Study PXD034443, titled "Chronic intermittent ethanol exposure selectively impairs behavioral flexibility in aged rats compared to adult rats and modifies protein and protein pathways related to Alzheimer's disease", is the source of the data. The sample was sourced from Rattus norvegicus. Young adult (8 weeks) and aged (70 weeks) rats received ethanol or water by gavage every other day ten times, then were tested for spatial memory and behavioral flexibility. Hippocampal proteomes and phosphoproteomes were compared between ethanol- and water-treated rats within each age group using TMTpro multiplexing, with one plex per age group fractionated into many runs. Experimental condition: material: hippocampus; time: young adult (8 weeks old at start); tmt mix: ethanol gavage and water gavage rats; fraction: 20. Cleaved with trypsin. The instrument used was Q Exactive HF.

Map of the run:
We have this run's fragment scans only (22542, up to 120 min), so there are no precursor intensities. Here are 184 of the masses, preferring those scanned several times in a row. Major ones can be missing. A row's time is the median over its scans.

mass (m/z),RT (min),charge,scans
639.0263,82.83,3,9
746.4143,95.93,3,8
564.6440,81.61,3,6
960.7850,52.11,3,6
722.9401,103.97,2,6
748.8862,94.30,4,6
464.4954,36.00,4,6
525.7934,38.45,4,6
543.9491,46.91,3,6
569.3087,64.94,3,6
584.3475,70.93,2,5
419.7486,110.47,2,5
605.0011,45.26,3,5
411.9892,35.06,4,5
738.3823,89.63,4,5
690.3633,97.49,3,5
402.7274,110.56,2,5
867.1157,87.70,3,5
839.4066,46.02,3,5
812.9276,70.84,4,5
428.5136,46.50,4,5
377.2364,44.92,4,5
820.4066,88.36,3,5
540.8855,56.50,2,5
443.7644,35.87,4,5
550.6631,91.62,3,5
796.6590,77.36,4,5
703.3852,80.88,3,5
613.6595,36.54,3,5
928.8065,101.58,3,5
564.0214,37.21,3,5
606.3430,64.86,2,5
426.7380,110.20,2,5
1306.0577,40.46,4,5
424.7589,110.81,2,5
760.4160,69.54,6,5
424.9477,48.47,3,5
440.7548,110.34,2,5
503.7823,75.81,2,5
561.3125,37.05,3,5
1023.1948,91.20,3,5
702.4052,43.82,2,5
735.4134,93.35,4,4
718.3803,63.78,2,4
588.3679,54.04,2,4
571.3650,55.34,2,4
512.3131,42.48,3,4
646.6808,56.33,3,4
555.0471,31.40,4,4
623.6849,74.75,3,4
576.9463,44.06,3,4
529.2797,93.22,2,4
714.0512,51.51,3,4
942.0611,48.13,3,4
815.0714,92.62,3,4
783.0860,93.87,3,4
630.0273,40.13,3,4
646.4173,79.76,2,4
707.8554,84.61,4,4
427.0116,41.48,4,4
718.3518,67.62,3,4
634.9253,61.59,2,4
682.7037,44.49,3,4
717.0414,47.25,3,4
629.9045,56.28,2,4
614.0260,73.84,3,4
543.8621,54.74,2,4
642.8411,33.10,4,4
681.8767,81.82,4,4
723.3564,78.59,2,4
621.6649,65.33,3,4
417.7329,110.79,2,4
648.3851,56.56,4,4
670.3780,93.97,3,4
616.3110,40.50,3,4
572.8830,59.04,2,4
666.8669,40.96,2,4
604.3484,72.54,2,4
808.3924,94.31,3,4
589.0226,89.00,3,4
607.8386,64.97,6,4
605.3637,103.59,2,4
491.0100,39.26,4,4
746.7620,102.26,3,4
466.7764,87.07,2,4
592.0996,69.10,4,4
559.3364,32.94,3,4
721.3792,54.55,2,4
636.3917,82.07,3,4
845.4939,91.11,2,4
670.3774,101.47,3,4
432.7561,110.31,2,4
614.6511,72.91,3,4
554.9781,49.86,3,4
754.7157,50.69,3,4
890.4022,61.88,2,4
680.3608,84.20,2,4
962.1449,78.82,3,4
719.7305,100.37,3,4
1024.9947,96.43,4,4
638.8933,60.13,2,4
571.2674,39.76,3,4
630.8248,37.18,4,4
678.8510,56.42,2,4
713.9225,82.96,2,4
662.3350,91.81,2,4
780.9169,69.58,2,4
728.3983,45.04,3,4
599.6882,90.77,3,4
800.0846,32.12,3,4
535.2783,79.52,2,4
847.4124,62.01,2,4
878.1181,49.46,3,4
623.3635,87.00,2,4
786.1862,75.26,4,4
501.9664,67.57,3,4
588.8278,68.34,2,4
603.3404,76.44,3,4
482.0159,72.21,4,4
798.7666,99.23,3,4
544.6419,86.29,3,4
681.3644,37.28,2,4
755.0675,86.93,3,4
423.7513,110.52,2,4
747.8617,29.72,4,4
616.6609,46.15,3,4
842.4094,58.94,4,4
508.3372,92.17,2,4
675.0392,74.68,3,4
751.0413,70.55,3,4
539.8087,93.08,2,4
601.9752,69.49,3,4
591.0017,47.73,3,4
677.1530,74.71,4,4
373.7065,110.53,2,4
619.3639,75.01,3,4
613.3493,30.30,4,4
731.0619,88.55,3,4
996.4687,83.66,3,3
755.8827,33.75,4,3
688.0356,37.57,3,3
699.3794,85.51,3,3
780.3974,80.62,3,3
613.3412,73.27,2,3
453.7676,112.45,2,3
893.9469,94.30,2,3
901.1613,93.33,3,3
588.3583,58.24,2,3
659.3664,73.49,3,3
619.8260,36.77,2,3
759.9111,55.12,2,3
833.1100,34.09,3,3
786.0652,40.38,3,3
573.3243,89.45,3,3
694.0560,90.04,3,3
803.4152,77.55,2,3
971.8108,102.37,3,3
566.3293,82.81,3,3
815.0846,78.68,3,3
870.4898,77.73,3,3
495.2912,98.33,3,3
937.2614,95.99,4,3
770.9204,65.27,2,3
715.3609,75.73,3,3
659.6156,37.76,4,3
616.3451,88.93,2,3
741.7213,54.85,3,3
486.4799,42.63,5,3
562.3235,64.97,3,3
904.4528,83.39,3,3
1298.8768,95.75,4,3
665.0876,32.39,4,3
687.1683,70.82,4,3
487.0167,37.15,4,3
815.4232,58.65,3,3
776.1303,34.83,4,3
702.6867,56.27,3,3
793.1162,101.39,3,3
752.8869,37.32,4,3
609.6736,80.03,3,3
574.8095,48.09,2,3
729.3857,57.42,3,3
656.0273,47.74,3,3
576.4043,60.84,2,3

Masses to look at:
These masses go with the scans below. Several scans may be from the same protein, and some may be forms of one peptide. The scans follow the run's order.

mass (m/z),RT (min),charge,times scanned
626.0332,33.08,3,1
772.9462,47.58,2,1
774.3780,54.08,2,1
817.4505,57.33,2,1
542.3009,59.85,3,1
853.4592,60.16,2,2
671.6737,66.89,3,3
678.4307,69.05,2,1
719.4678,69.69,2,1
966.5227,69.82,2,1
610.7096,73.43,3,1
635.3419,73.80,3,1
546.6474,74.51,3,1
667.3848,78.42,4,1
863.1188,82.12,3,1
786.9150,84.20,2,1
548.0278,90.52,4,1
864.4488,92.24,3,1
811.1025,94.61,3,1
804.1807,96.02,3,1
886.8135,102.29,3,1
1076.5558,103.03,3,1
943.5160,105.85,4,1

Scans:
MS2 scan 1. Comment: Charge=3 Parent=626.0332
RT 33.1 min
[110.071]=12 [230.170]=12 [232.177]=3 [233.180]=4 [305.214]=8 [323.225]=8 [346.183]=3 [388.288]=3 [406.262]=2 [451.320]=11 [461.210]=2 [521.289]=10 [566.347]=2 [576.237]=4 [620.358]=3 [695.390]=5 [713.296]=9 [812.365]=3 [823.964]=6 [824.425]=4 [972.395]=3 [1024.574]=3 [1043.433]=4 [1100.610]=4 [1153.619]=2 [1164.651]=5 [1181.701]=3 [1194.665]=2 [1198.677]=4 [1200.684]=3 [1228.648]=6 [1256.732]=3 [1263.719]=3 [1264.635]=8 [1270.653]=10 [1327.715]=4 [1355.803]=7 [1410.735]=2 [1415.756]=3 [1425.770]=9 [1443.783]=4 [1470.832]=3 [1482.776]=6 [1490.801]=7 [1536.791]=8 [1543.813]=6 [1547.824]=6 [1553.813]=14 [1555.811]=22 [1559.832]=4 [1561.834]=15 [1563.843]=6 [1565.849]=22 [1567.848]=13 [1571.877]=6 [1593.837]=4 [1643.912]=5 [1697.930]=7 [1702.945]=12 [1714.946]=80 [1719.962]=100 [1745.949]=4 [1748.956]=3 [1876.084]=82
Putative IDs:
  [TMTpro]-TDVK[TMTpro]EEDK[TMTpro] (very likely)
From: histone deacetylase (Hdac2, B1WBY8)
Peak identities:
451.320,y1
566.347,y2
695.390,y3
824.425,y4
1256.732,y5
1355.803,y6
1470.832,y7
406.262,b1
521.289,b2
620.358,b3
1181.701,b5
1425.770,b7
1876.084,prec
305.214,cleaved tag

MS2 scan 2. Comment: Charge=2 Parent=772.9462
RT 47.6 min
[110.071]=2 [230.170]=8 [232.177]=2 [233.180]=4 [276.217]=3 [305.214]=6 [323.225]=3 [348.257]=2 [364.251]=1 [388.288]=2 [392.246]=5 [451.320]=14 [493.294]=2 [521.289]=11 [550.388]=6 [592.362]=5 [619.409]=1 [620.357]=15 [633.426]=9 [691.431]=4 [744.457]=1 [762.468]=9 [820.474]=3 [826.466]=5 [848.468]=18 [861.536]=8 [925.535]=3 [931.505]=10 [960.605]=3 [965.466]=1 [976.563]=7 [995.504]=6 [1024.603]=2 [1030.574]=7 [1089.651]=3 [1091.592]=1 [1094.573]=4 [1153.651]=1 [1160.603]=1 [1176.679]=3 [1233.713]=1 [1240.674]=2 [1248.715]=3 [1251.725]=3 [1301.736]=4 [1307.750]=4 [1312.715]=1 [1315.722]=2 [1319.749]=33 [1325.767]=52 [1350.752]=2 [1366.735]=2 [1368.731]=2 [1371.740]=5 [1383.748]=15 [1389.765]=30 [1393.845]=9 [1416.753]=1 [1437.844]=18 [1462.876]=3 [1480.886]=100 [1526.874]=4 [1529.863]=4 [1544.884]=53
Putative IDs:
  [TMTpro]-SEVVEM[Oxidation]VK[TMTpro] (near certain)
From: Phospholipid-transporting ATPase (Atp8a1, A0A8I5ZKC1)
Peak identities:
451.320,y1
550.388,y2
826.466,y4
925.535,y5
1024.603,y6
1153.651,y7
392.246,b1
521.289,b2
620.357,b3
848.468,b5
995.504,b6
1094.573,b7
633.426,y3-CH4SO
762.468,y4-CH4SO
861.536,y5-CH4SO
960.605,y6-CH4SO
1089.651,y7-CH4SO
931.505,b6-CH4SO
1030.574,b7-CH4SO
364.251,a1
493.294,a2
592.362,a3
820.474,a5
1544.884,prec
305.214,cleaved tag

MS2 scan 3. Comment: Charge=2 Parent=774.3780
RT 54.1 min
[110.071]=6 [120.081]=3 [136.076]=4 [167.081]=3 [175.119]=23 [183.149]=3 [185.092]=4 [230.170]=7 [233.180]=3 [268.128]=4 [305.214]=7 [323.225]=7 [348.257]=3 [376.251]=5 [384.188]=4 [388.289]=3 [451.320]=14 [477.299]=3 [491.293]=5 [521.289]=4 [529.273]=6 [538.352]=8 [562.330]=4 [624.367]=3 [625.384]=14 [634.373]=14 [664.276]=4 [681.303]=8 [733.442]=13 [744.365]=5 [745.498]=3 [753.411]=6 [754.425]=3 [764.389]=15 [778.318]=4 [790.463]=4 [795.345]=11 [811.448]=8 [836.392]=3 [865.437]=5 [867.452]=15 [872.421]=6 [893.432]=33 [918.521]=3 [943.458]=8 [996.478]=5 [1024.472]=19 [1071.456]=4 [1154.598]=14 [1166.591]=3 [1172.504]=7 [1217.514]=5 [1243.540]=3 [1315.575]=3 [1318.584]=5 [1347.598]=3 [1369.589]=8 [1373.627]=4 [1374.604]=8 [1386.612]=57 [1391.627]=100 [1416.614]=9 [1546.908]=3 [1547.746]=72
Putative IDs:
  [TMTpro]-ATFENPMYDR (near certain)
From: CUB and Sushi multiple domains 2 (Csmd2, A0ABK0LJ80)
Peak identities:
175.119,y1
681.303,y5
795.345,y6
1071.456,y8
1172.504,y9
376.251,b1
477.299,b2
624.367,b3
753.411,b4
867.452,b5
1373.627,b9
664.276,y5-NH3
778.318,y6-NH3
348.257,a1
1547.746,prec
120.081,immonium F
136.076,immonium Y
305.214,cleaved tag

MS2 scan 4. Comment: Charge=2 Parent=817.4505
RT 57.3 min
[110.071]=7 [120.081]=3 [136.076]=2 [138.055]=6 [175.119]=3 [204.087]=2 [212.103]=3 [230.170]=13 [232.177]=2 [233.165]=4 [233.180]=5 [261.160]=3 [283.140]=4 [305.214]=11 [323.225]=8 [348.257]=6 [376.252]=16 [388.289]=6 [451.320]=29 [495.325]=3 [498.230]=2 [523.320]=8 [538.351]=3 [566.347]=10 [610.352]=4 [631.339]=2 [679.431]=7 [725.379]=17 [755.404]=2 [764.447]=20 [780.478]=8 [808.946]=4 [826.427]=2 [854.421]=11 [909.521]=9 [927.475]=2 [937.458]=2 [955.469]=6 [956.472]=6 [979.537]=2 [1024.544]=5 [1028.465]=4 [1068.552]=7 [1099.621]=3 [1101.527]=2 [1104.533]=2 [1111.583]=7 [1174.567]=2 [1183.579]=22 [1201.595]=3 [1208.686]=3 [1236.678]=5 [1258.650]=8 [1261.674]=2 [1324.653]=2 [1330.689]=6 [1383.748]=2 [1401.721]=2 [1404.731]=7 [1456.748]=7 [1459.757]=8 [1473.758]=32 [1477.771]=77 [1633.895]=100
Putative IDs:
  [TMTpro]-AFSDETLDK[TMTpro] (near certain)
From: Spondin-1 (Spon1, P35446)
Peak identities:
451.320,y1
566.347,y2
679.431,y3
780.478,y4
909.521,y5
1024.544,y6
1111.583,y7
1258.650,y8
376.252,b1
523.320,b2
610.352,b3
725.379,b4
854.421,b5
955.469,b6
1068.552,b7
1183.579,b8
937.458,b6-H2O
348.257,a1
495.325,a2
826.427,a5
927.475,a6
1633.895,prec
120.081,immonium F
305.214,cleaved tag
956.472,b6 isotope

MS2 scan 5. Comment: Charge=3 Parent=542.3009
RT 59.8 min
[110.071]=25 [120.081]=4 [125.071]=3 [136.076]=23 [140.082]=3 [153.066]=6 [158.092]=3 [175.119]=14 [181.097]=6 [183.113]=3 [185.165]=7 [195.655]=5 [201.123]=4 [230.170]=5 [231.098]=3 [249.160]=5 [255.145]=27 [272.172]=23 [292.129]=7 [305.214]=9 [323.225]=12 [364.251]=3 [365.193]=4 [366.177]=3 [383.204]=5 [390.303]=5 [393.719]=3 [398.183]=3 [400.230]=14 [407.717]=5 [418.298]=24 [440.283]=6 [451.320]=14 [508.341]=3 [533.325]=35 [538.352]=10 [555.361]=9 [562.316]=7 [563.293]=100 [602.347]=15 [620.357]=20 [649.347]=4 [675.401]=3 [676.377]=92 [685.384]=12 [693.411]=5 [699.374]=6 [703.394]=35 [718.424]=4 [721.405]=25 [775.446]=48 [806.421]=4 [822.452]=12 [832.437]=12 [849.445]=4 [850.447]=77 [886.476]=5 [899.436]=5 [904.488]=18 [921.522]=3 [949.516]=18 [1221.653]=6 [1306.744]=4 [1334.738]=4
Putative IDs:
  [TMTpro]-IDSTEVIYQPR (near certain)
From: Serine/threonine-protein kinase STK11 (Stk11, D4AE59)
Peak identities:
175.119,y1
272.172,y2
400.230,y3
563.293,y4
676.377,y5
775.446,y6
904.488,y7
418.298,b1
533.325,b2
620.357,b3
721.405,b4
850.447,b5
949.516,b6
158.092,y1-NH3
255.145,y2-NH3
383.204,y3-NH3
886.476,y7-H2O
602.347,b3-H2O
703.394,b4-H2O
832.437,b5-H2O
390.303,a1
693.411,a4
822.452,a5
921.522,a6
231.098,TE internal
292.129,YQ internal
136.076,immonium Y
305.214,cleaved tag

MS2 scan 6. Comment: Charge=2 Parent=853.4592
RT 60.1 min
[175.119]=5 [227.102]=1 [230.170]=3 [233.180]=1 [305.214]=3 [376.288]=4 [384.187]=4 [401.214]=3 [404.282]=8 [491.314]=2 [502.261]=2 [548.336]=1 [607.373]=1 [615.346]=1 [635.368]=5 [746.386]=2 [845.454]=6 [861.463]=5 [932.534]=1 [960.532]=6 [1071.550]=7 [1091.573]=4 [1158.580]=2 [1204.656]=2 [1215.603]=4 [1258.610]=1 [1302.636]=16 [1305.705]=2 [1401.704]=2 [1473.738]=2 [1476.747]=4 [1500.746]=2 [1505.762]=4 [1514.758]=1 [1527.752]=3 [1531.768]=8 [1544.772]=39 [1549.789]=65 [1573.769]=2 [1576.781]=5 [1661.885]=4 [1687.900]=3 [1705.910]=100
Putative IDs:
  [TMTpro]-VSGSPEVMLTPER (near certain)
From: D-2-hydroxyglutarate dehydrogenase, mitochondrial (D2hgdh, P84850)
Peak identities:
175.119,y1
401.214,y3
502.261,y4
615.346,y5
746.386,y6
845.454,y7
1071.550,y9
1158.580,y10
1215.603,y11
1302.636,y12
404.282,b1
491.314,b2
548.336,b3
635.368,b4
861.463,b6
960.532,b7
1091.573,b8
1204.656,b9
1305.705,b10
384.187,y3-NH3
376.288,a1
607.373,a4
932.534,a7
1705.910,prec
305.214,cleaved tag

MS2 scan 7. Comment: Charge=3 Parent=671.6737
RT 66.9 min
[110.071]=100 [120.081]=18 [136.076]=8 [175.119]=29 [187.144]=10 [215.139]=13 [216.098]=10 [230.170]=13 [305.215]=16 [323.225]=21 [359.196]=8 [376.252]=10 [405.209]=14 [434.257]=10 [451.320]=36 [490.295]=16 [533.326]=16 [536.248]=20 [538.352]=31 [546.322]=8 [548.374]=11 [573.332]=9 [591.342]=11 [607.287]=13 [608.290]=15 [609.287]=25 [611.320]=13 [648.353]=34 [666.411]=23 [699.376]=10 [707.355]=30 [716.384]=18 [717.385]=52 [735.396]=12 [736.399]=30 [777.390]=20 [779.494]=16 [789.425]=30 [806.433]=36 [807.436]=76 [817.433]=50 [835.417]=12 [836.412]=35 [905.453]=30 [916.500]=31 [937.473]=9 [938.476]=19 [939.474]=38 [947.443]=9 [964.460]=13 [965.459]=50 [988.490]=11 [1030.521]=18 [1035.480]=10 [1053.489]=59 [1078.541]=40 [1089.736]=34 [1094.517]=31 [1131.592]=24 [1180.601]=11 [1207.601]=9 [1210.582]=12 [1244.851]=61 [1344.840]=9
Putative IDs:
  [TMTpro]-ANTGSAMLEQVAMTER (near certain)
From: Synapsin-3 (Syn3, O70441)
Peak identities:
175.119,y1
405.209,y3
536.248,y4
607.287,y5
376.252,b1
490.295,b2
591.342,b3
735.396,b5
806.433,b6
937.473,b7
573.332,b3-H2O
717.385,b5-H2O
305.215,cleaved tag
Likely also present: [TMTpro]-EVDEQM[Oxidation]LAIQSK[TMTpro] (3+), giving y1 451.320, b2 533.326, y2 538.352, b3 648.353, y3 666.411, b4 777.390, y4 779.494, b5 905.453

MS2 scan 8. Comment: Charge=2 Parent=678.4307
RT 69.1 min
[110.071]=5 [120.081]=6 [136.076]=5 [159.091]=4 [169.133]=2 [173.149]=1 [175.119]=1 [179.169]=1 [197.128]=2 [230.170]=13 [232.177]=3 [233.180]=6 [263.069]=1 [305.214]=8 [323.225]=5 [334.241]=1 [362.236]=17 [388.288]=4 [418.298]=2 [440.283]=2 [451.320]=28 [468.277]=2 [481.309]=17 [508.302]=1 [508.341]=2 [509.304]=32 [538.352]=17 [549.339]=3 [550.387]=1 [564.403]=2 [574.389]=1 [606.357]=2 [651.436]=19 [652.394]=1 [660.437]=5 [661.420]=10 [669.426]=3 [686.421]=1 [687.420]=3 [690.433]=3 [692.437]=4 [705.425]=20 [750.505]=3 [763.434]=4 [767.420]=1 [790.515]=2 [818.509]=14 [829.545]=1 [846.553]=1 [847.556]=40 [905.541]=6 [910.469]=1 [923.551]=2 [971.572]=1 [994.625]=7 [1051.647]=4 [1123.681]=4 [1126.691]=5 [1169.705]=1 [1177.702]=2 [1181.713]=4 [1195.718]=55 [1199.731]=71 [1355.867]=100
Putative IDs:
  [TMTpro]-GFPVLSK[TMTpro] (near certain)
From: Protein arginine N-methyltransferase 5 (Prmt5, A6KGU5)
Peak identities:
451.320,y1
538.352,y2
651.436,y3
750.505,y4
847.556,y5
994.625,y6
362.236,b1
509.304,b2
606.357,b3
705.425,b4
818.509,b5
905.541,b6
829.545,y5-H2O
687.420,b4-H2O
334.241,a1
481.309,a2
790.515,a5
669.426,prec-H2O^2+
120.081,immonium F
305.214,cleaved tag
Likely also present: [TMTpro]-IMVDM[Oxidation]LDEDGSGK[TMTpro] (3+), giving y2 508.341, b2 549.339, y4 652.394, b4 763.434, y5 767.420, b5 910.469

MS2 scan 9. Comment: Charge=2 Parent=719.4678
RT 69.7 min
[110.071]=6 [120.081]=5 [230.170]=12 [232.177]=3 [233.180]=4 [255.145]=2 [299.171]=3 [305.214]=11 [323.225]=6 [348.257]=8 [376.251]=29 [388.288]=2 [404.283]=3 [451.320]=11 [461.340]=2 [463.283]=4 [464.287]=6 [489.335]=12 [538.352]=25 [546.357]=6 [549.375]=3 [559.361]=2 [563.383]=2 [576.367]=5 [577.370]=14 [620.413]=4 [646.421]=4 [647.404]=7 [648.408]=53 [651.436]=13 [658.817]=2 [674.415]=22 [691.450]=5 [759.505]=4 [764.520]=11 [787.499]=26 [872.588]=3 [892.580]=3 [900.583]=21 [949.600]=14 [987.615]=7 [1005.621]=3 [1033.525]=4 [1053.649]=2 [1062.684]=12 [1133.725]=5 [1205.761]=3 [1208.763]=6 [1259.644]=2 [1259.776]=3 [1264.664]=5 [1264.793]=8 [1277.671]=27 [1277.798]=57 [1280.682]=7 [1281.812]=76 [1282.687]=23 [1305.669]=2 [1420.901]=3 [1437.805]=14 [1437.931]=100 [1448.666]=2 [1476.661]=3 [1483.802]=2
Putative IDs:
  [TMTpro]-ALGQLISK[TMTpro] (near certain)
From: Phosphatidylinositol glycan anchor biosynthesis, class T (Pigt, A0A8I6GIH3)
Peak identities:
451.320,y1
538.352,y2
651.436,y3
764.520,y4
892.580,y5
949.600,y6
1062.684,y7
376.251,b1
489.335,b2
546.357,b3
674.415,b4
787.499,b5
900.583,b6
987.615,b7
348.257,a1
461.340,a2
646.421,a4
759.505,a5
872.588,a6
1437.931,prec
299.171,LGQ internal
305.214,cleaved tag

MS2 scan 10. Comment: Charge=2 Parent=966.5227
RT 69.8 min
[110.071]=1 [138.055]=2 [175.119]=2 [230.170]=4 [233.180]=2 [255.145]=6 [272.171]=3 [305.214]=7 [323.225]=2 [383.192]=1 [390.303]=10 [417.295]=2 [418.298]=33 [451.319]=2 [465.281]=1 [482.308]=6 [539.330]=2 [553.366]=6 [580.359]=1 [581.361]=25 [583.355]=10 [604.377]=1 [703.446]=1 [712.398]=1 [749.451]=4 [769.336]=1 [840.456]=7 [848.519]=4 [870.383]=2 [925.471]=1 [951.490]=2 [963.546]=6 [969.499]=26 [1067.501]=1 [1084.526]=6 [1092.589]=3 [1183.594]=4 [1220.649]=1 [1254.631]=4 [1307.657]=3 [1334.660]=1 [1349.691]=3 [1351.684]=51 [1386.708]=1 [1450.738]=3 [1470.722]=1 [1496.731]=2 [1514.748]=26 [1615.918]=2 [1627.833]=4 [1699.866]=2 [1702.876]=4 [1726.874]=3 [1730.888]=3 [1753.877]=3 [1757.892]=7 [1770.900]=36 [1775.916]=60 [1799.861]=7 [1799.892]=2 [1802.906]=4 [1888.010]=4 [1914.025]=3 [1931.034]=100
Putative IDs:
  [TMTpro]-LYPAVDEQETPLPR (near certain)
From: RAN binding protein 9 (Ranbp9, A0A8I5Y176)
Peak identities:
175.119,y1
272.171,y2
482.308,y4
583.355,y5
712.398,y6
840.456,y7
969.499,y8
1084.526,y9
1183.594,y10
1254.631,y11
1351.684,y12
1514.748,y13
418.298,b1
581.361,b2
749.451,b4
848.519,b5
963.546,b6
1092.589,b7
1220.649,b8
1349.691,b9
1450.738,b10
255.145,y2-NH3
465.281,y4-NH3
951.490,y8-H2O
1067.501,y9-NH3
1334.660,y12-NH3
1496.731,y13-H2O
390.303,a1
553.366,a2
383.192,PAVD internal
305.214,cleaved tag

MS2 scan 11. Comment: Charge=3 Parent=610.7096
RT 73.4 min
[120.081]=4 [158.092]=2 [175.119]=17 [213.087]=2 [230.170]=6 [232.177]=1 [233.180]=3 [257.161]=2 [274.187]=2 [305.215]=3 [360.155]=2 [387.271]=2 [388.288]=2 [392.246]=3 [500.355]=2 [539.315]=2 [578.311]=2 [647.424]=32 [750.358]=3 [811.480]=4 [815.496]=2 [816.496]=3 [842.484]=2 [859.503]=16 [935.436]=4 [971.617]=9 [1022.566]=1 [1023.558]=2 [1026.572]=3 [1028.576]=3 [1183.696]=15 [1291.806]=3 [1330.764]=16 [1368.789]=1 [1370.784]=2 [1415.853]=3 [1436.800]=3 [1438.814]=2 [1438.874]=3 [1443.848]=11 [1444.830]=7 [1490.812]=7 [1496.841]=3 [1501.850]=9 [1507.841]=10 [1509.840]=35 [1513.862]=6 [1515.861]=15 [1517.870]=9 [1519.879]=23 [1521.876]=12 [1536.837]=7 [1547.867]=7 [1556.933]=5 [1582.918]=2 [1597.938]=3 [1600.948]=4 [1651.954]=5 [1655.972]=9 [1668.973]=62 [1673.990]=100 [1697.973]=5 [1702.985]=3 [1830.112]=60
Putative IDs:
  [TMTpro]-SFK[TMTpro]PDFILVR (near certain)
From: Synapsin-3 (Syn3, O70441)
Peak identities:
175.119,y1
274.187,y2
387.271,y3
500.355,y4
647.424,y5
859.503,y7
1291.806,y8
1438.874,y9
392.246,b1
539.315,b2
971.617,b3
1183.696,b5
1330.764,b6
1443.848,b7
1556.933,b8
158.092,y1-NH3
257.161,y2-NH3
842.484,y7-NH3
1415.853,a7
1830.112,prec
360.155,PDF internal
120.081,immonium F
305.215,cleaved tag

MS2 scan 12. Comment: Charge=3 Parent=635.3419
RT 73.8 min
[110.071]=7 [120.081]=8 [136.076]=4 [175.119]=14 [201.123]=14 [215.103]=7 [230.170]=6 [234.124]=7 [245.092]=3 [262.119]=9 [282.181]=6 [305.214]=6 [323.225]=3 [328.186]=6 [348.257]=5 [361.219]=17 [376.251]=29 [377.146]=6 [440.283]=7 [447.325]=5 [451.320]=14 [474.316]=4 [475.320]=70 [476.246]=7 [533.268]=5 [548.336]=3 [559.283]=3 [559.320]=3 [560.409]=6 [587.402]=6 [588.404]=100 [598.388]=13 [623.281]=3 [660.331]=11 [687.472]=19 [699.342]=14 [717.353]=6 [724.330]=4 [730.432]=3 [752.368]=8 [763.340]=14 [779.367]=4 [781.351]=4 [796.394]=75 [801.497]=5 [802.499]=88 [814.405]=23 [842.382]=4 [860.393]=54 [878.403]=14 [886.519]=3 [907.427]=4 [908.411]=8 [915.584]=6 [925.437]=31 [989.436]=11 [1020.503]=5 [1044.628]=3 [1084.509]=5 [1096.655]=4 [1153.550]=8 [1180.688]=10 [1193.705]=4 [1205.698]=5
Putative IDs:
  [TMTpro]-AVLVDLEPGT[Dehydrated]M[Oxidation]DSVR (long shot)
  [TMTpro]-AVLVDLE[Dehydrated]PGTM[Oxidation]DSVR (long shot)
Too few site-determining ions to place the modification firmly.
From: Tubulin beta-4B chain (Tubb4b, Q6P9T8), if the peptide is right
Peak identities, assuming the first:
175.119,y1
361.219,y3
476.246,y4
623.281,y5
763.340,y7
860.393,y8
989.436,y9
376.251,b1
475.320,b2
588.404,b3
687.472,b4
802.499,b5
915.584,b6
1044.628,b7
559.283,y5-CH4SO
699.342,y7-CH4SO
796.394,y8-CH4SO
842.382,y8-H2O
925.437,y9-CH4SO
1084.509,y10-H2O
1153.550,y11-CH4SO
1180.688,b9-H2O
348.257,a1
447.325,a2
560.409,a3
215.103,VD internal
328.186,LVD internal
305.214,cleaved tag

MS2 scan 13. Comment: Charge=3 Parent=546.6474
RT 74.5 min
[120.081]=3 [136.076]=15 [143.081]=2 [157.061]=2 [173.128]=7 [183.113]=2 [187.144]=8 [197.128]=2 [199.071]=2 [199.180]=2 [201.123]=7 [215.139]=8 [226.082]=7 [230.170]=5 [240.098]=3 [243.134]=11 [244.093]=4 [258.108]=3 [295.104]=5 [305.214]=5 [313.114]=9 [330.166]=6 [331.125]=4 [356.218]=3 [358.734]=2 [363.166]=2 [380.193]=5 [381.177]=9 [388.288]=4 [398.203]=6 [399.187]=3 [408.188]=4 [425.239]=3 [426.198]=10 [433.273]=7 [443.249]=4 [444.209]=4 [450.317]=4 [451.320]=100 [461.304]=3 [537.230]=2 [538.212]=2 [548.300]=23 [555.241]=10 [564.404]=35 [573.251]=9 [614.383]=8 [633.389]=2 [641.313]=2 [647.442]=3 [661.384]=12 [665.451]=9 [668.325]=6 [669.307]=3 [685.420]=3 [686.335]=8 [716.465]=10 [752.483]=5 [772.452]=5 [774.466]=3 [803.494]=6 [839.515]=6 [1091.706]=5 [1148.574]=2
Putative IDs:
  ENSIEILSSTIK[TMTpro] (near certain)
From: CXXC motif containing zinc binding protein (Czib, Q498R7)
Peak identities:
451.320,y1
564.404,y2
665.451,y3
752.483,y4
839.515,y5
244.093,b2
331.125,b3
444.209,b4
573.251,b5
686.335,b6
647.442,y3-H2O
226.082,b2-H2O
313.114,b3-H2O
426.198,b4-H2O
555.241,b5-H2O
668.325,b6-H2O
669.307,b6-NH3
173.128,SI-CO internal
183.113,SI-H2O internal
187.144,TI-CO internal
197.128,TI-H2O internal
201.123,SI internal
215.139,TI internal
243.134,IE internal
330.166,SIE internal
356.218,IEI internal
443.249,SIEI internal
305.214,cleaved tag

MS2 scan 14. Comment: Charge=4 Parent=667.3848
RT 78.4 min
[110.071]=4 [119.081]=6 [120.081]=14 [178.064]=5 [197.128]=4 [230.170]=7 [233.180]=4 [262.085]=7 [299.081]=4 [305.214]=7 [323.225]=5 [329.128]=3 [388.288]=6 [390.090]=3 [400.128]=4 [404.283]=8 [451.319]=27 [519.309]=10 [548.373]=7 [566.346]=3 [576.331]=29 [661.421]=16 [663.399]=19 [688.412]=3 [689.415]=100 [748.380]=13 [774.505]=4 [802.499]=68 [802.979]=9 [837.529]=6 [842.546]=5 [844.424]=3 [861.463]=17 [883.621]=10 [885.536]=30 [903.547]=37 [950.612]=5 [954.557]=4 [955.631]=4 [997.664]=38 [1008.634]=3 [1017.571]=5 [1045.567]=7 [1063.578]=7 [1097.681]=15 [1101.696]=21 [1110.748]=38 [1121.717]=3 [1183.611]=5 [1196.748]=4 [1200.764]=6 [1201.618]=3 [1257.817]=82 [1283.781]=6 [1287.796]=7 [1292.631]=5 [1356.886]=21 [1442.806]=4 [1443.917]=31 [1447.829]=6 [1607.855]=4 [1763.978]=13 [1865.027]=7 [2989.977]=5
Putative IDs:
  [TMTpro]-VDGLLTC[Carbamidomethyl]C[Carbamidomethyl]SVFINK[TMTpro]K[TMTpro] (near certain)
From: N(G),N(G)-dimethylarginine dimethylaminohydrolase 1 (Ddah1, O08557)
Peak identities:
451.319,y1
883.621,y2
997.664,y3
1110.748,y4
1257.817,y5
1356.886,y6
1443.917,y7
1763.978,y9
1865.027,y10
404.283,b1
519.309,b2
576.331,b3
689.415,b4
802.499,b5
903.547,b6
1063.578,b7
885.536,b6-H2O
1045.567,b7-H2O
1292.631,b9-H2O
661.421,a4
774.505,a5
262.085,TC[Carbamidomethyl] internal
120.081,immonium F
305.214,cleaved tag

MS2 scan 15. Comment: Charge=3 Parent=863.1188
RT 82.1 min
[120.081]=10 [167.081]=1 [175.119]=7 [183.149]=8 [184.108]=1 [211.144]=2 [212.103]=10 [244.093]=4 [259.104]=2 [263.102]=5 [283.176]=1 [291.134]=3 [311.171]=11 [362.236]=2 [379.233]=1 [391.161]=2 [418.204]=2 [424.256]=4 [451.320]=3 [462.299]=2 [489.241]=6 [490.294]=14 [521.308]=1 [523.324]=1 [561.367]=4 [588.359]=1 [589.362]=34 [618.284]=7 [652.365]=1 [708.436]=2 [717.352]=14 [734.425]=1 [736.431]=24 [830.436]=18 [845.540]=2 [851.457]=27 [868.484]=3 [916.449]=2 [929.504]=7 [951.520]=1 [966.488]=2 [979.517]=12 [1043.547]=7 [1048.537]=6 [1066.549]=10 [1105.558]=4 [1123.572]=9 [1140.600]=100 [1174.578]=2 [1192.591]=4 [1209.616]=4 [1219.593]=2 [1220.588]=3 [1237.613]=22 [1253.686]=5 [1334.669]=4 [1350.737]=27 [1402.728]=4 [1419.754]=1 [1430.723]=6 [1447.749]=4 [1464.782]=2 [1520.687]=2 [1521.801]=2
Putative IDs:
  [TMTpro]-GQVFDQSGNPLPNVIVEAQDR (near certain)
From: Carboxypeptidase M (Cpm, A6IGT0)
Peak identities:
175.119,y1
418.204,y3
489.241,y4
618.284,y5
717.352,y6
830.436,y7
929.504,y8
1043.547,y9
1140.600,y10
1253.686,y11
1350.737,y12
1464.782,y13
1521.801,y14
362.236,b1
490.294,b2
589.362,b3
736.431,b4
851.457,b5
979.517,b6
1066.549,b7
1123.572,b8
1237.613,b9
1334.669,b10
1447.749,b11
1048.537,b7-H2O
1105.558,b8-H2O
1219.593,b9-H2O
1220.588,b9-NH3
1430.723,b11-NH3
462.299,a2
561.367,a3
708.436,a4
951.520,a6
1209.616,a9
1419.754,a11
183.149,PL-CO internal
184.108,NP-CO internal
211.144,PL internal
212.103,NP internal
244.093,DQ internal
259.104,SGN internal
263.102,FD internal
311.171,PNV internal
391.161,FDQ internal
424.256,LPNV internal
521.308,PLPNV internal
523.324,PNVIV internal
652.365,PNVIVE internal
120.081,immonium F

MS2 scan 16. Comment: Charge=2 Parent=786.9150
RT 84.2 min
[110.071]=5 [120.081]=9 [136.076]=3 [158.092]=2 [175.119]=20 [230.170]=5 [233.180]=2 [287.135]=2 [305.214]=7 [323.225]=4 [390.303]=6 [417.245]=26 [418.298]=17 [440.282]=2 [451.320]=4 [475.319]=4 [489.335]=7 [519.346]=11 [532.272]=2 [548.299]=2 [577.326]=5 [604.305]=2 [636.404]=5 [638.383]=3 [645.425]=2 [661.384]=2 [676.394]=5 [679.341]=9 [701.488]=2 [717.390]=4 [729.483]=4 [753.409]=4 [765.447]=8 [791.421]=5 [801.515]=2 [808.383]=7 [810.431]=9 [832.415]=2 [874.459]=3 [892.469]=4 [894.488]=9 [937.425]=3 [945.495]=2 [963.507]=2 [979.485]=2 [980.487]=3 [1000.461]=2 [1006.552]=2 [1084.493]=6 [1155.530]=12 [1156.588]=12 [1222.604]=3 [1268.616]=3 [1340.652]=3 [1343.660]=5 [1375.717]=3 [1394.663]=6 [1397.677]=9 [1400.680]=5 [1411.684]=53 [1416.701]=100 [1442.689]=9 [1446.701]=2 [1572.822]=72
Putative IDs:
  [TMTpro]-LAFEEFDLER (near certain)
From: CUB and Sushi multiple domains 2 (Csmd2, A0ABK0LJ80)
Peak identities:
175.119,y1
417.245,y3
532.272,y4
679.341,y5
808.383,y6
937.425,y7
1084.493,y8
1155.530,y9
418.298,b1
489.335,b2
636.404,b3
765.447,b4
894.488,b5
1156.588,b7
158.092,y1-NH3
287.135,y2-NH3
390.303,a1
1572.822,prec
120.081,immonium F
305.214,cleaved tag

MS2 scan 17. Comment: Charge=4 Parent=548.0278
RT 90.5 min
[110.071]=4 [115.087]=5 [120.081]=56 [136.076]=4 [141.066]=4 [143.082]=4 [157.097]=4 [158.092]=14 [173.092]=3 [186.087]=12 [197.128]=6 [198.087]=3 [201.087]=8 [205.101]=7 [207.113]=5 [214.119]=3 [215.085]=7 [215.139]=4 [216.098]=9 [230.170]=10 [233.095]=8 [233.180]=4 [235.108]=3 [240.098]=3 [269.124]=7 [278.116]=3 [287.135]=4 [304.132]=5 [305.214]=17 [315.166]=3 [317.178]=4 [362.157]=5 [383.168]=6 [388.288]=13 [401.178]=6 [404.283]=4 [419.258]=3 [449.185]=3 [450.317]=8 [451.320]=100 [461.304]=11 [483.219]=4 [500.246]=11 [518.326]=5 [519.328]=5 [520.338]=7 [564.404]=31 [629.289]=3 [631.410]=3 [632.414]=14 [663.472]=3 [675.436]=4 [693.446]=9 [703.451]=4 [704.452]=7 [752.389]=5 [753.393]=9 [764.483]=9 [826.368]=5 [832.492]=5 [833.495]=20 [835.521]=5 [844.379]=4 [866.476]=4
Putative IDs:
  NATNVEQSFMTMAAEIK[TMTpro] (near certain)
From: Ras-related protein Rab-1A (Rab1A, Q6NYB7)
Peak identities:
451.320,y1
564.404,y2
693.446,y3
764.483,y4
835.521,y5
186.087,b2
287.135,b3
401.178,b4
500.246,b5
629.289,b6
844.379,b8
675.436,y3-H2O
269.124,b3-H2O
383.168,b4-H2O
483.219,b5-NH3
826.368,b8-H2O
158.092,a2
115.087,AA-CO internal
143.082,AA internal
173.092,AT internal
198.087,TN-H2O internal
201.087,AE internal
205.101,MT-CO internal
207.113,SF-CO internal
214.119,NV internal
215.085,MT-H2O internal
216.098,TN internal
233.095,MT internal
235.108,SF internal
304.132,TMA internal
315.166,TNV internal
120.081,immonium F
305.214,cleaved tag

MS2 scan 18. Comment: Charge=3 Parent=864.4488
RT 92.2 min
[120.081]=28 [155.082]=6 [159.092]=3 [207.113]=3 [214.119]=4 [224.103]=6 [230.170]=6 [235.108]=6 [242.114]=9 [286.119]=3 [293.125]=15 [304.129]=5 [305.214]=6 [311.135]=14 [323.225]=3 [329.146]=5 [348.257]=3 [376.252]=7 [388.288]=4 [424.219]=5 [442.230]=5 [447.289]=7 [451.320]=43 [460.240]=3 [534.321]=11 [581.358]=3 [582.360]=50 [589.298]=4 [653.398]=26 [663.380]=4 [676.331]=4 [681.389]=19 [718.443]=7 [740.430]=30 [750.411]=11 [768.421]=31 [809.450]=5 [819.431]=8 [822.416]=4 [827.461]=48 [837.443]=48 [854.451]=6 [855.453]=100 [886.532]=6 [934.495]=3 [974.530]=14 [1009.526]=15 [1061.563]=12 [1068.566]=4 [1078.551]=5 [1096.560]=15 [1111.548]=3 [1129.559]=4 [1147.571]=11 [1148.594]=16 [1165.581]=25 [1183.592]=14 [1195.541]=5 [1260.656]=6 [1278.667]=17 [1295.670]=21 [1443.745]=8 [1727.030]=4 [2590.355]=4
Putative IDs:
  [TMTpro]-AASFSSPGSSLFSSFSSAMK[TMTpro] (near certain)
From: Synapsin-3 (Syn3, O70441)
Peak identities:
451.320,y1
582.360,y2
653.398,y3
740.430,y4
827.461,y5
974.530,y6
1061.563,y7
1148.594,y8
1295.670,y9
376.252,b1
447.289,b2
534.321,b3
681.389,b4
768.421,b5
855.453,b6
1009.526,b8
1096.560,b9
1183.592,b10
1443.745,b12
809.450,y5-H2O
663.380,b4-H2O
750.411,b5-H2O
837.443,b6-H2O
934.495,b7-H2O
1078.551,b9-H2O
1165.581,b10-H2O
1278.667,b11-H2O
348.257,a1
1068.566,a9
155.082,PG internal
207.113,SF-CO internal
224.103,SPG-H2O internal
235.108,SF internal
242.114,SPG internal
329.146,SSPG internal
442.230,PGSSL internal
589.298,PGSSLF internal
120.081,immonium F
305.214,cleaved tag

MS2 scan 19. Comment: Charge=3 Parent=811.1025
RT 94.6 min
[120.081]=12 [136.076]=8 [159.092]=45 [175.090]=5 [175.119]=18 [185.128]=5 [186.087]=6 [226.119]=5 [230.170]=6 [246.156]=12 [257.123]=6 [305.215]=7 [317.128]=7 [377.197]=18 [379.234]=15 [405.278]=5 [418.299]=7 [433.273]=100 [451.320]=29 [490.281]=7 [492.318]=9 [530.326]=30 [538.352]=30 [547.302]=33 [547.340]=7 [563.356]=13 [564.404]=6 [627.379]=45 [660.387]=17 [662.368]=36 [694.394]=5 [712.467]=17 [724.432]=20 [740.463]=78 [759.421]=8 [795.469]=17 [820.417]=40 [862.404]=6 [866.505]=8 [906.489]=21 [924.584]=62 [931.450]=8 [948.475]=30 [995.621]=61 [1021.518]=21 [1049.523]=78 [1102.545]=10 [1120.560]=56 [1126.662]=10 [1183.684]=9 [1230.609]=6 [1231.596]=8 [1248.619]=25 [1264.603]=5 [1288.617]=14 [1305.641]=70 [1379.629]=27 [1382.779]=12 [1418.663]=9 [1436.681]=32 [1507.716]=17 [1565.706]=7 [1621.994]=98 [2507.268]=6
Putative IDs:
  [TMTpro]-QPPLALAMGQATQC[Carbamidomethyl]LGLMAR (near certain)
From: RAN binding protein 9 (Ranbp9, A0A8I5Y176)
Peak identities:
175.119,y1
246.156,y2
377.197,y3
490.281,y4
547.302,y5
660.387,y6
820.417,y7
948.475,y8
1049.523,y9
1120.560,y10
1248.619,y11
1305.641,y12
1436.681,y13
1507.716,y14
433.273,b1
530.326,b2
627.379,b3
740.463,b4
924.584,b6
995.621,b7
1126.662,b8
1183.684,b9
1382.779,b11
931.450,y8-NH3
1102.545,y10-H2O
1230.609,y11-H2O
1231.596,y11-NH3
1288.617,y12-NH3
1418.663,y13-H2O
405.278,a1
712.467,a4
185.128,LA internal
186.087,GQ internal
257.123,GQA internal
317.128,MGQ internal
379.234,PPLA internal
492.318,PPLAL internal
563.356,PPLALA internal
305.215,cleaved tag

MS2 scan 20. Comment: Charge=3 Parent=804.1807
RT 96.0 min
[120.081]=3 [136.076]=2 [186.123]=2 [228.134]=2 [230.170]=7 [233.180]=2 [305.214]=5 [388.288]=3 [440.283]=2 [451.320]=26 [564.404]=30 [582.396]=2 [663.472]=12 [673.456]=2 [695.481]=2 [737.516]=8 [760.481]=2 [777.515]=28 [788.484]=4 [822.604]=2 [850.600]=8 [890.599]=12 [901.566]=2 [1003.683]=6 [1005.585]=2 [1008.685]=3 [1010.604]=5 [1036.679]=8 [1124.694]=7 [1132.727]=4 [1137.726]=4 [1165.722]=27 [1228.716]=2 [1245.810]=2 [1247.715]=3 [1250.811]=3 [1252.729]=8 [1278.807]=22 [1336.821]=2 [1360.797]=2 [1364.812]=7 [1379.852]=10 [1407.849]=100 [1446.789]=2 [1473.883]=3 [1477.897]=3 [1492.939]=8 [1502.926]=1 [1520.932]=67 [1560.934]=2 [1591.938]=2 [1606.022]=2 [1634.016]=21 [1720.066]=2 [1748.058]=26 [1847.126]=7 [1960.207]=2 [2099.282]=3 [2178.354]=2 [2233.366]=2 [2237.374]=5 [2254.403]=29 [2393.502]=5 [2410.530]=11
Putative IDs:
  [TMTpro]-K[TMTpro]IWELELINVLK[TMTpro] (near certain)
From: Ankyrin repeat and sterile alpha motif domain-containing protein 1B (Anks1b, P0C6S7)
Peak identities:
451.320,y1
564.404,y2
663.472,y3
777.515,y4
890.599,y5
1003.683,y6
1132.727,y7
1245.810,y8
1560.934,y10
737.516,b1
850.600,b2
1036.679,b3
1165.722,b4
1278.807,b5
1407.849,b6
1520.932,b7
1634.016,b8
1748.058,b9
1847.126,b10
1960.207,b11
760.481,y4-NH3
1502.926,b7-H2O
822.604,a2
1008.685,a3
1137.726,a4
1250.811,a5
1379.852,a6
1492.939,a7
1606.022,a8
1720.066,a9
2410.530,prec
228.134,IN internal
440.283,LINV internal
305.214,cleaved tag

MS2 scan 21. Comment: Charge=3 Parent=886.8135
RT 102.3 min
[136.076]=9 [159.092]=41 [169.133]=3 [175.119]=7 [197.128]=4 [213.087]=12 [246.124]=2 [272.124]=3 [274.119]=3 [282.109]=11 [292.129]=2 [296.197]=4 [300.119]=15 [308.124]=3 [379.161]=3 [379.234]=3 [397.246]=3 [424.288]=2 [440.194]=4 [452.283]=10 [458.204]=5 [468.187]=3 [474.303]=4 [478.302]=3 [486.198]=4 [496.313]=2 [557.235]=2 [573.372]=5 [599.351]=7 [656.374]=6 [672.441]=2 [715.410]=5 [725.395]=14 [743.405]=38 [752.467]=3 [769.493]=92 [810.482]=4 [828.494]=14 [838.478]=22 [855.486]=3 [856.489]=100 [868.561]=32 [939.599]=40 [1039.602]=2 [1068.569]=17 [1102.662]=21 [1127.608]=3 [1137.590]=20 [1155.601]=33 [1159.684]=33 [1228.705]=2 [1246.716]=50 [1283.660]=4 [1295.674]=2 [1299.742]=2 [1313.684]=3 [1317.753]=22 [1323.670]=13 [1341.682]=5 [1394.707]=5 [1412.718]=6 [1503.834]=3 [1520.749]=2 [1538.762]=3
Putative IDs:
  [TMTpro]-FFGSLPDSWASGYAVPVVTVVR (near certain)
From: Protein HTATIP2 (Htatip2, B0BNF8)
Peak identities:
175.119,y1
474.303,y4
573.372,y5
672.441,y6
769.493,y7
868.561,y8
939.599,y9
1102.662,y10
1159.684,y11
1246.716,y12
1317.753,y13
1503.834,y14
452.283,b1
599.351,b2
656.374,b3
743.405,b4
856.489,b5
1068.569,b7
1155.601,b8
1341.682,b9
1412.718,b10
752.467,y7-NH3
1228.705,y12-H2O
1299.742,y13-H2O
725.395,b4-H2O
838.478,b5-H2O
1137.590,b8-H2O
1323.670,b9-H2O
1394.707,b10-H2O
1538.762,b12-H2O
424.288,a1
715.410,a4
828.494,a5
1127.608,a8
1313.684,a9
169.133,VP-CO internal
197.128,VP internal
213.087,PD internal
246.124,SW-CO internal
274.119,SW internal
282.109,PDS-H2O internal
292.129,FGS internal
296.197,VPV internal
300.119,PDS internal
308.124,SGY internal
379.161,ASGY internal
397.246,PVVT internal
486.198,PDSW internal
496.313,PVVTV internal
557.235,PDSWA internal
136.076,immonium Y
159.092,immonium W

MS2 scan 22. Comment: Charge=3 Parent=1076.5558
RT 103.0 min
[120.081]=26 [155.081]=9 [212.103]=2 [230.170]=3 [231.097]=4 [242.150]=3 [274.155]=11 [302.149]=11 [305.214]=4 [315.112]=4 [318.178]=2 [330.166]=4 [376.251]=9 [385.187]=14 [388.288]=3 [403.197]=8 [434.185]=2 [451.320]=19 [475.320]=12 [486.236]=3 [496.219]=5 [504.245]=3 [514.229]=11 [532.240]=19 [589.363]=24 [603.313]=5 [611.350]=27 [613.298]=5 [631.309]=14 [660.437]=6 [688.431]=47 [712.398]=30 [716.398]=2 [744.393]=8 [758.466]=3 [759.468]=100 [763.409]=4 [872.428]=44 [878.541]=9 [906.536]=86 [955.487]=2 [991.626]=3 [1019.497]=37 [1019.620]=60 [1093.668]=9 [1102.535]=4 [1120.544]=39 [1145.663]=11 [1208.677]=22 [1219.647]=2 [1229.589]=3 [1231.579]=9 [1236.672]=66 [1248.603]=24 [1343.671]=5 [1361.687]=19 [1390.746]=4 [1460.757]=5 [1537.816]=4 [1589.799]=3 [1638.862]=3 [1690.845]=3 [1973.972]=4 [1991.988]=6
Putative IDs:
  [TMTpro]-AVNVAFLGC[Carbamidomethyl]PGFTEVLQTFC[Carbamidomethyl]TC[Carbamidomethyl]K[TMTpro] (near certain)
From: a variant or close relative of D-2-hydroxyglutarate dehydrogenase, mitochondrial (D2hgdh, P84850)
Peak identities:
451.320,y1
611.350,y2
712.398,y3
872.428,y4
1019.497,y5
1120.544,y6
1248.603,y7
1361.687,y8
1460.757,y9
1589.799,y10
1690.845,y11
1991.988,y14
376.251,b1
475.320,b2
589.363,b3
688.431,b4
759.468,b5
906.536,b6
1019.620,b7
1236.672,b9
1390.746,b11
1537.816,b12
1638.862,b13
1102.535,y6-H2O
1231.579,y7-NH3
1343.671,y8-H2O
1973.972,y14-H2O
1219.647,b9-NH3
660.437,a4
878.541,a6
991.626,a7
1208.677,a9
155.081,PG internal
231.097,TE internal
242.150,LQ internal
302.149,PGF internal
315.112,GC[Carbamidomethyl]P internal
318.178,VAF internal
330.166,TEV internal
403.197,PGFT internal
532.240,PGFTE internal
631.309,PGFTEV internal
120.081,immonium F
305.214,cleaved tag

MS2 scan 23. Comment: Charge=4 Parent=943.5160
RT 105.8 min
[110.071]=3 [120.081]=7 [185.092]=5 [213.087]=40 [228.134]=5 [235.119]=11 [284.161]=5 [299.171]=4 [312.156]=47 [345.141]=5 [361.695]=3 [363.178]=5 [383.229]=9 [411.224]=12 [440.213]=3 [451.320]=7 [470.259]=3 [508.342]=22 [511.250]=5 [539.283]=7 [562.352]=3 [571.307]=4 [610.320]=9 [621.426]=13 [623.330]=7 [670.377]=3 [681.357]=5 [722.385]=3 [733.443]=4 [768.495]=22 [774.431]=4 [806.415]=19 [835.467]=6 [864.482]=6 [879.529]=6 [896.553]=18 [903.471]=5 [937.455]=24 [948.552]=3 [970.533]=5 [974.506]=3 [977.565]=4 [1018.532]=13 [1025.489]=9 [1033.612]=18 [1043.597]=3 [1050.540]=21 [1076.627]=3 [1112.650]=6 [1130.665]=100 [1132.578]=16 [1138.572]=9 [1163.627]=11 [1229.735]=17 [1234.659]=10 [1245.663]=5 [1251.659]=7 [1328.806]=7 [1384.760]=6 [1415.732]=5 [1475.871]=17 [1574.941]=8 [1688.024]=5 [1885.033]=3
Putative IDs:
  [TMTpro]-AM[Oxidation]QALLQIQQGLQTLQTEAPGLVPSLGSFGTPR (toss-up)
From: Ubiquilin-4 (Ubqln4, D4A3P1), if the peptide is right
Peak identities:
1018.532,y10
1384.760,y14
1163.627,y23^2+
722.385,b4
835.467,b5
948.552,b6
903.471,y9-H2O
120.081,immonium F

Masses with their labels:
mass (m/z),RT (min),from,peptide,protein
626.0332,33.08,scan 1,[TMTpro]-TDVK[TMTpro]EEDK[TMTpro],Hdac2
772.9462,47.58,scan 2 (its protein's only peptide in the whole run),[TMTpro]-SEVVEM[Oxidation]VK[TMTpro],Atp8a1 (rests on one peptide)
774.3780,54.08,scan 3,[TMTpro]-ATFENPMYDR,Csmd2
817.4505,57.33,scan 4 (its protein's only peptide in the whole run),[TMTpro]-AFSDETLDK[TMTpro],Spon1 (rests on one peptide)
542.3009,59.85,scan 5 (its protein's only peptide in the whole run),[TMTpro]-IDSTEVIYQPR,Stk11 (rests on one peptide)
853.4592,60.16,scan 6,[TMTpro]-VSGSPEVMLTPER,D2hgdh
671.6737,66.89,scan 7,[TMTpro]-ANTGSAMLEQVAMTER,Syn3
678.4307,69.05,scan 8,[TMTpro]-GFPVLSK[TMTpro],Prmt5
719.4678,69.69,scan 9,[TMTpro]-ALGQLISK[TMTpro],Pigt
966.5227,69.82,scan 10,[TMTpro]-LYPAVDEQETPLPR,Ranbp9
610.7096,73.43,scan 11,[TMTpro]-SFK[TMTpro]PDFILVR,Syn3
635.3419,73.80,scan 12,[TMTpro]-AVLVDLEPGT[Dehydrated]M[Oxidation]DSVR (only a guess),"Tubb4b, if the peptide is right"
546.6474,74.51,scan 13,ENSIEILSSTIK[TMTpro],Czib
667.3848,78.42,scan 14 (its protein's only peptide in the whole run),[TMTpro]-VDGLLTC[Carbamidomethyl]C[Carbamidomethyl]SVFINK[TMTpro]K[TMTpro],Ddah1 (rests on one peptide)
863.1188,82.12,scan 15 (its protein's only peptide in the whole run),[TMTpro]-GQVFDQSGNPLPNVIVEAQDR,Cpm (rests on one peptide)
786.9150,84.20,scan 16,[TMTpro]-LAFEEFDLER,Csmd2
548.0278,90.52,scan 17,NATNVEQSFMTMAAEIK[TMTpro],Rab1A
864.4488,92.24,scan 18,[TMTpro]-AASFSSPGSSLFSSFSSAMK[TMTpro],Syn3
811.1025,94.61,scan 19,[TMTpro]-QPPLALAMGQATQC[Carbamidomethyl]LGLMAR,Ranbp9
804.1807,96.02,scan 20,[TMTpro]-K[TMTpro]IWELELINVLK[TMTpro],Anks1b
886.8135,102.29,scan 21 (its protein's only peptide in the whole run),[TMTpro]-FFGSLPDSWASGYAVPVVTVVR,Htatip2 (rests on one peptide)
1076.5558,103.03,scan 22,[TMTpro]-AVNVAFLGC[Carbamidomethyl]PGFTEVLQTFC[Carbamidomethyl]TC[Carbamidomethyl]K[TMTpro],a variant or close relative of D2hgdh
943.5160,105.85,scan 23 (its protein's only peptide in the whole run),[TMTpro]-AM[Oxidation]QALLQIQQGLQTLQTEAPGLVPSLGSFGTPR (uncertain),"Ubqln4, if the peptide is right (rests on one peptide)"

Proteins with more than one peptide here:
- Scans 3 and 16: 2 peptides of CUB and Sushi multiple domains 2 (Csmd2, A0ABK0LJ80). These scans cover residues 519-528 and 3608-3617 of its 3640 residues.
- Scans 6 and 22: 2 peptides of D-2-hydroxyglutarate dehydrogenase, mitochondrial (D2hgdh, P84850) or of its close relatives.
- Scans 7, 11 and 18: 3 peptides of Synapsin-3 (Syn3, O70441). These scans cover residues 49-68, 155-164 and 315-330 of its 579 residues.
- Scans 10 and 19: 2 peptides of RAN binding protein 9 (Ranbp9, A0A8I5Y176). These scans cover residues 135-148 and 674-693 of its 709 residues.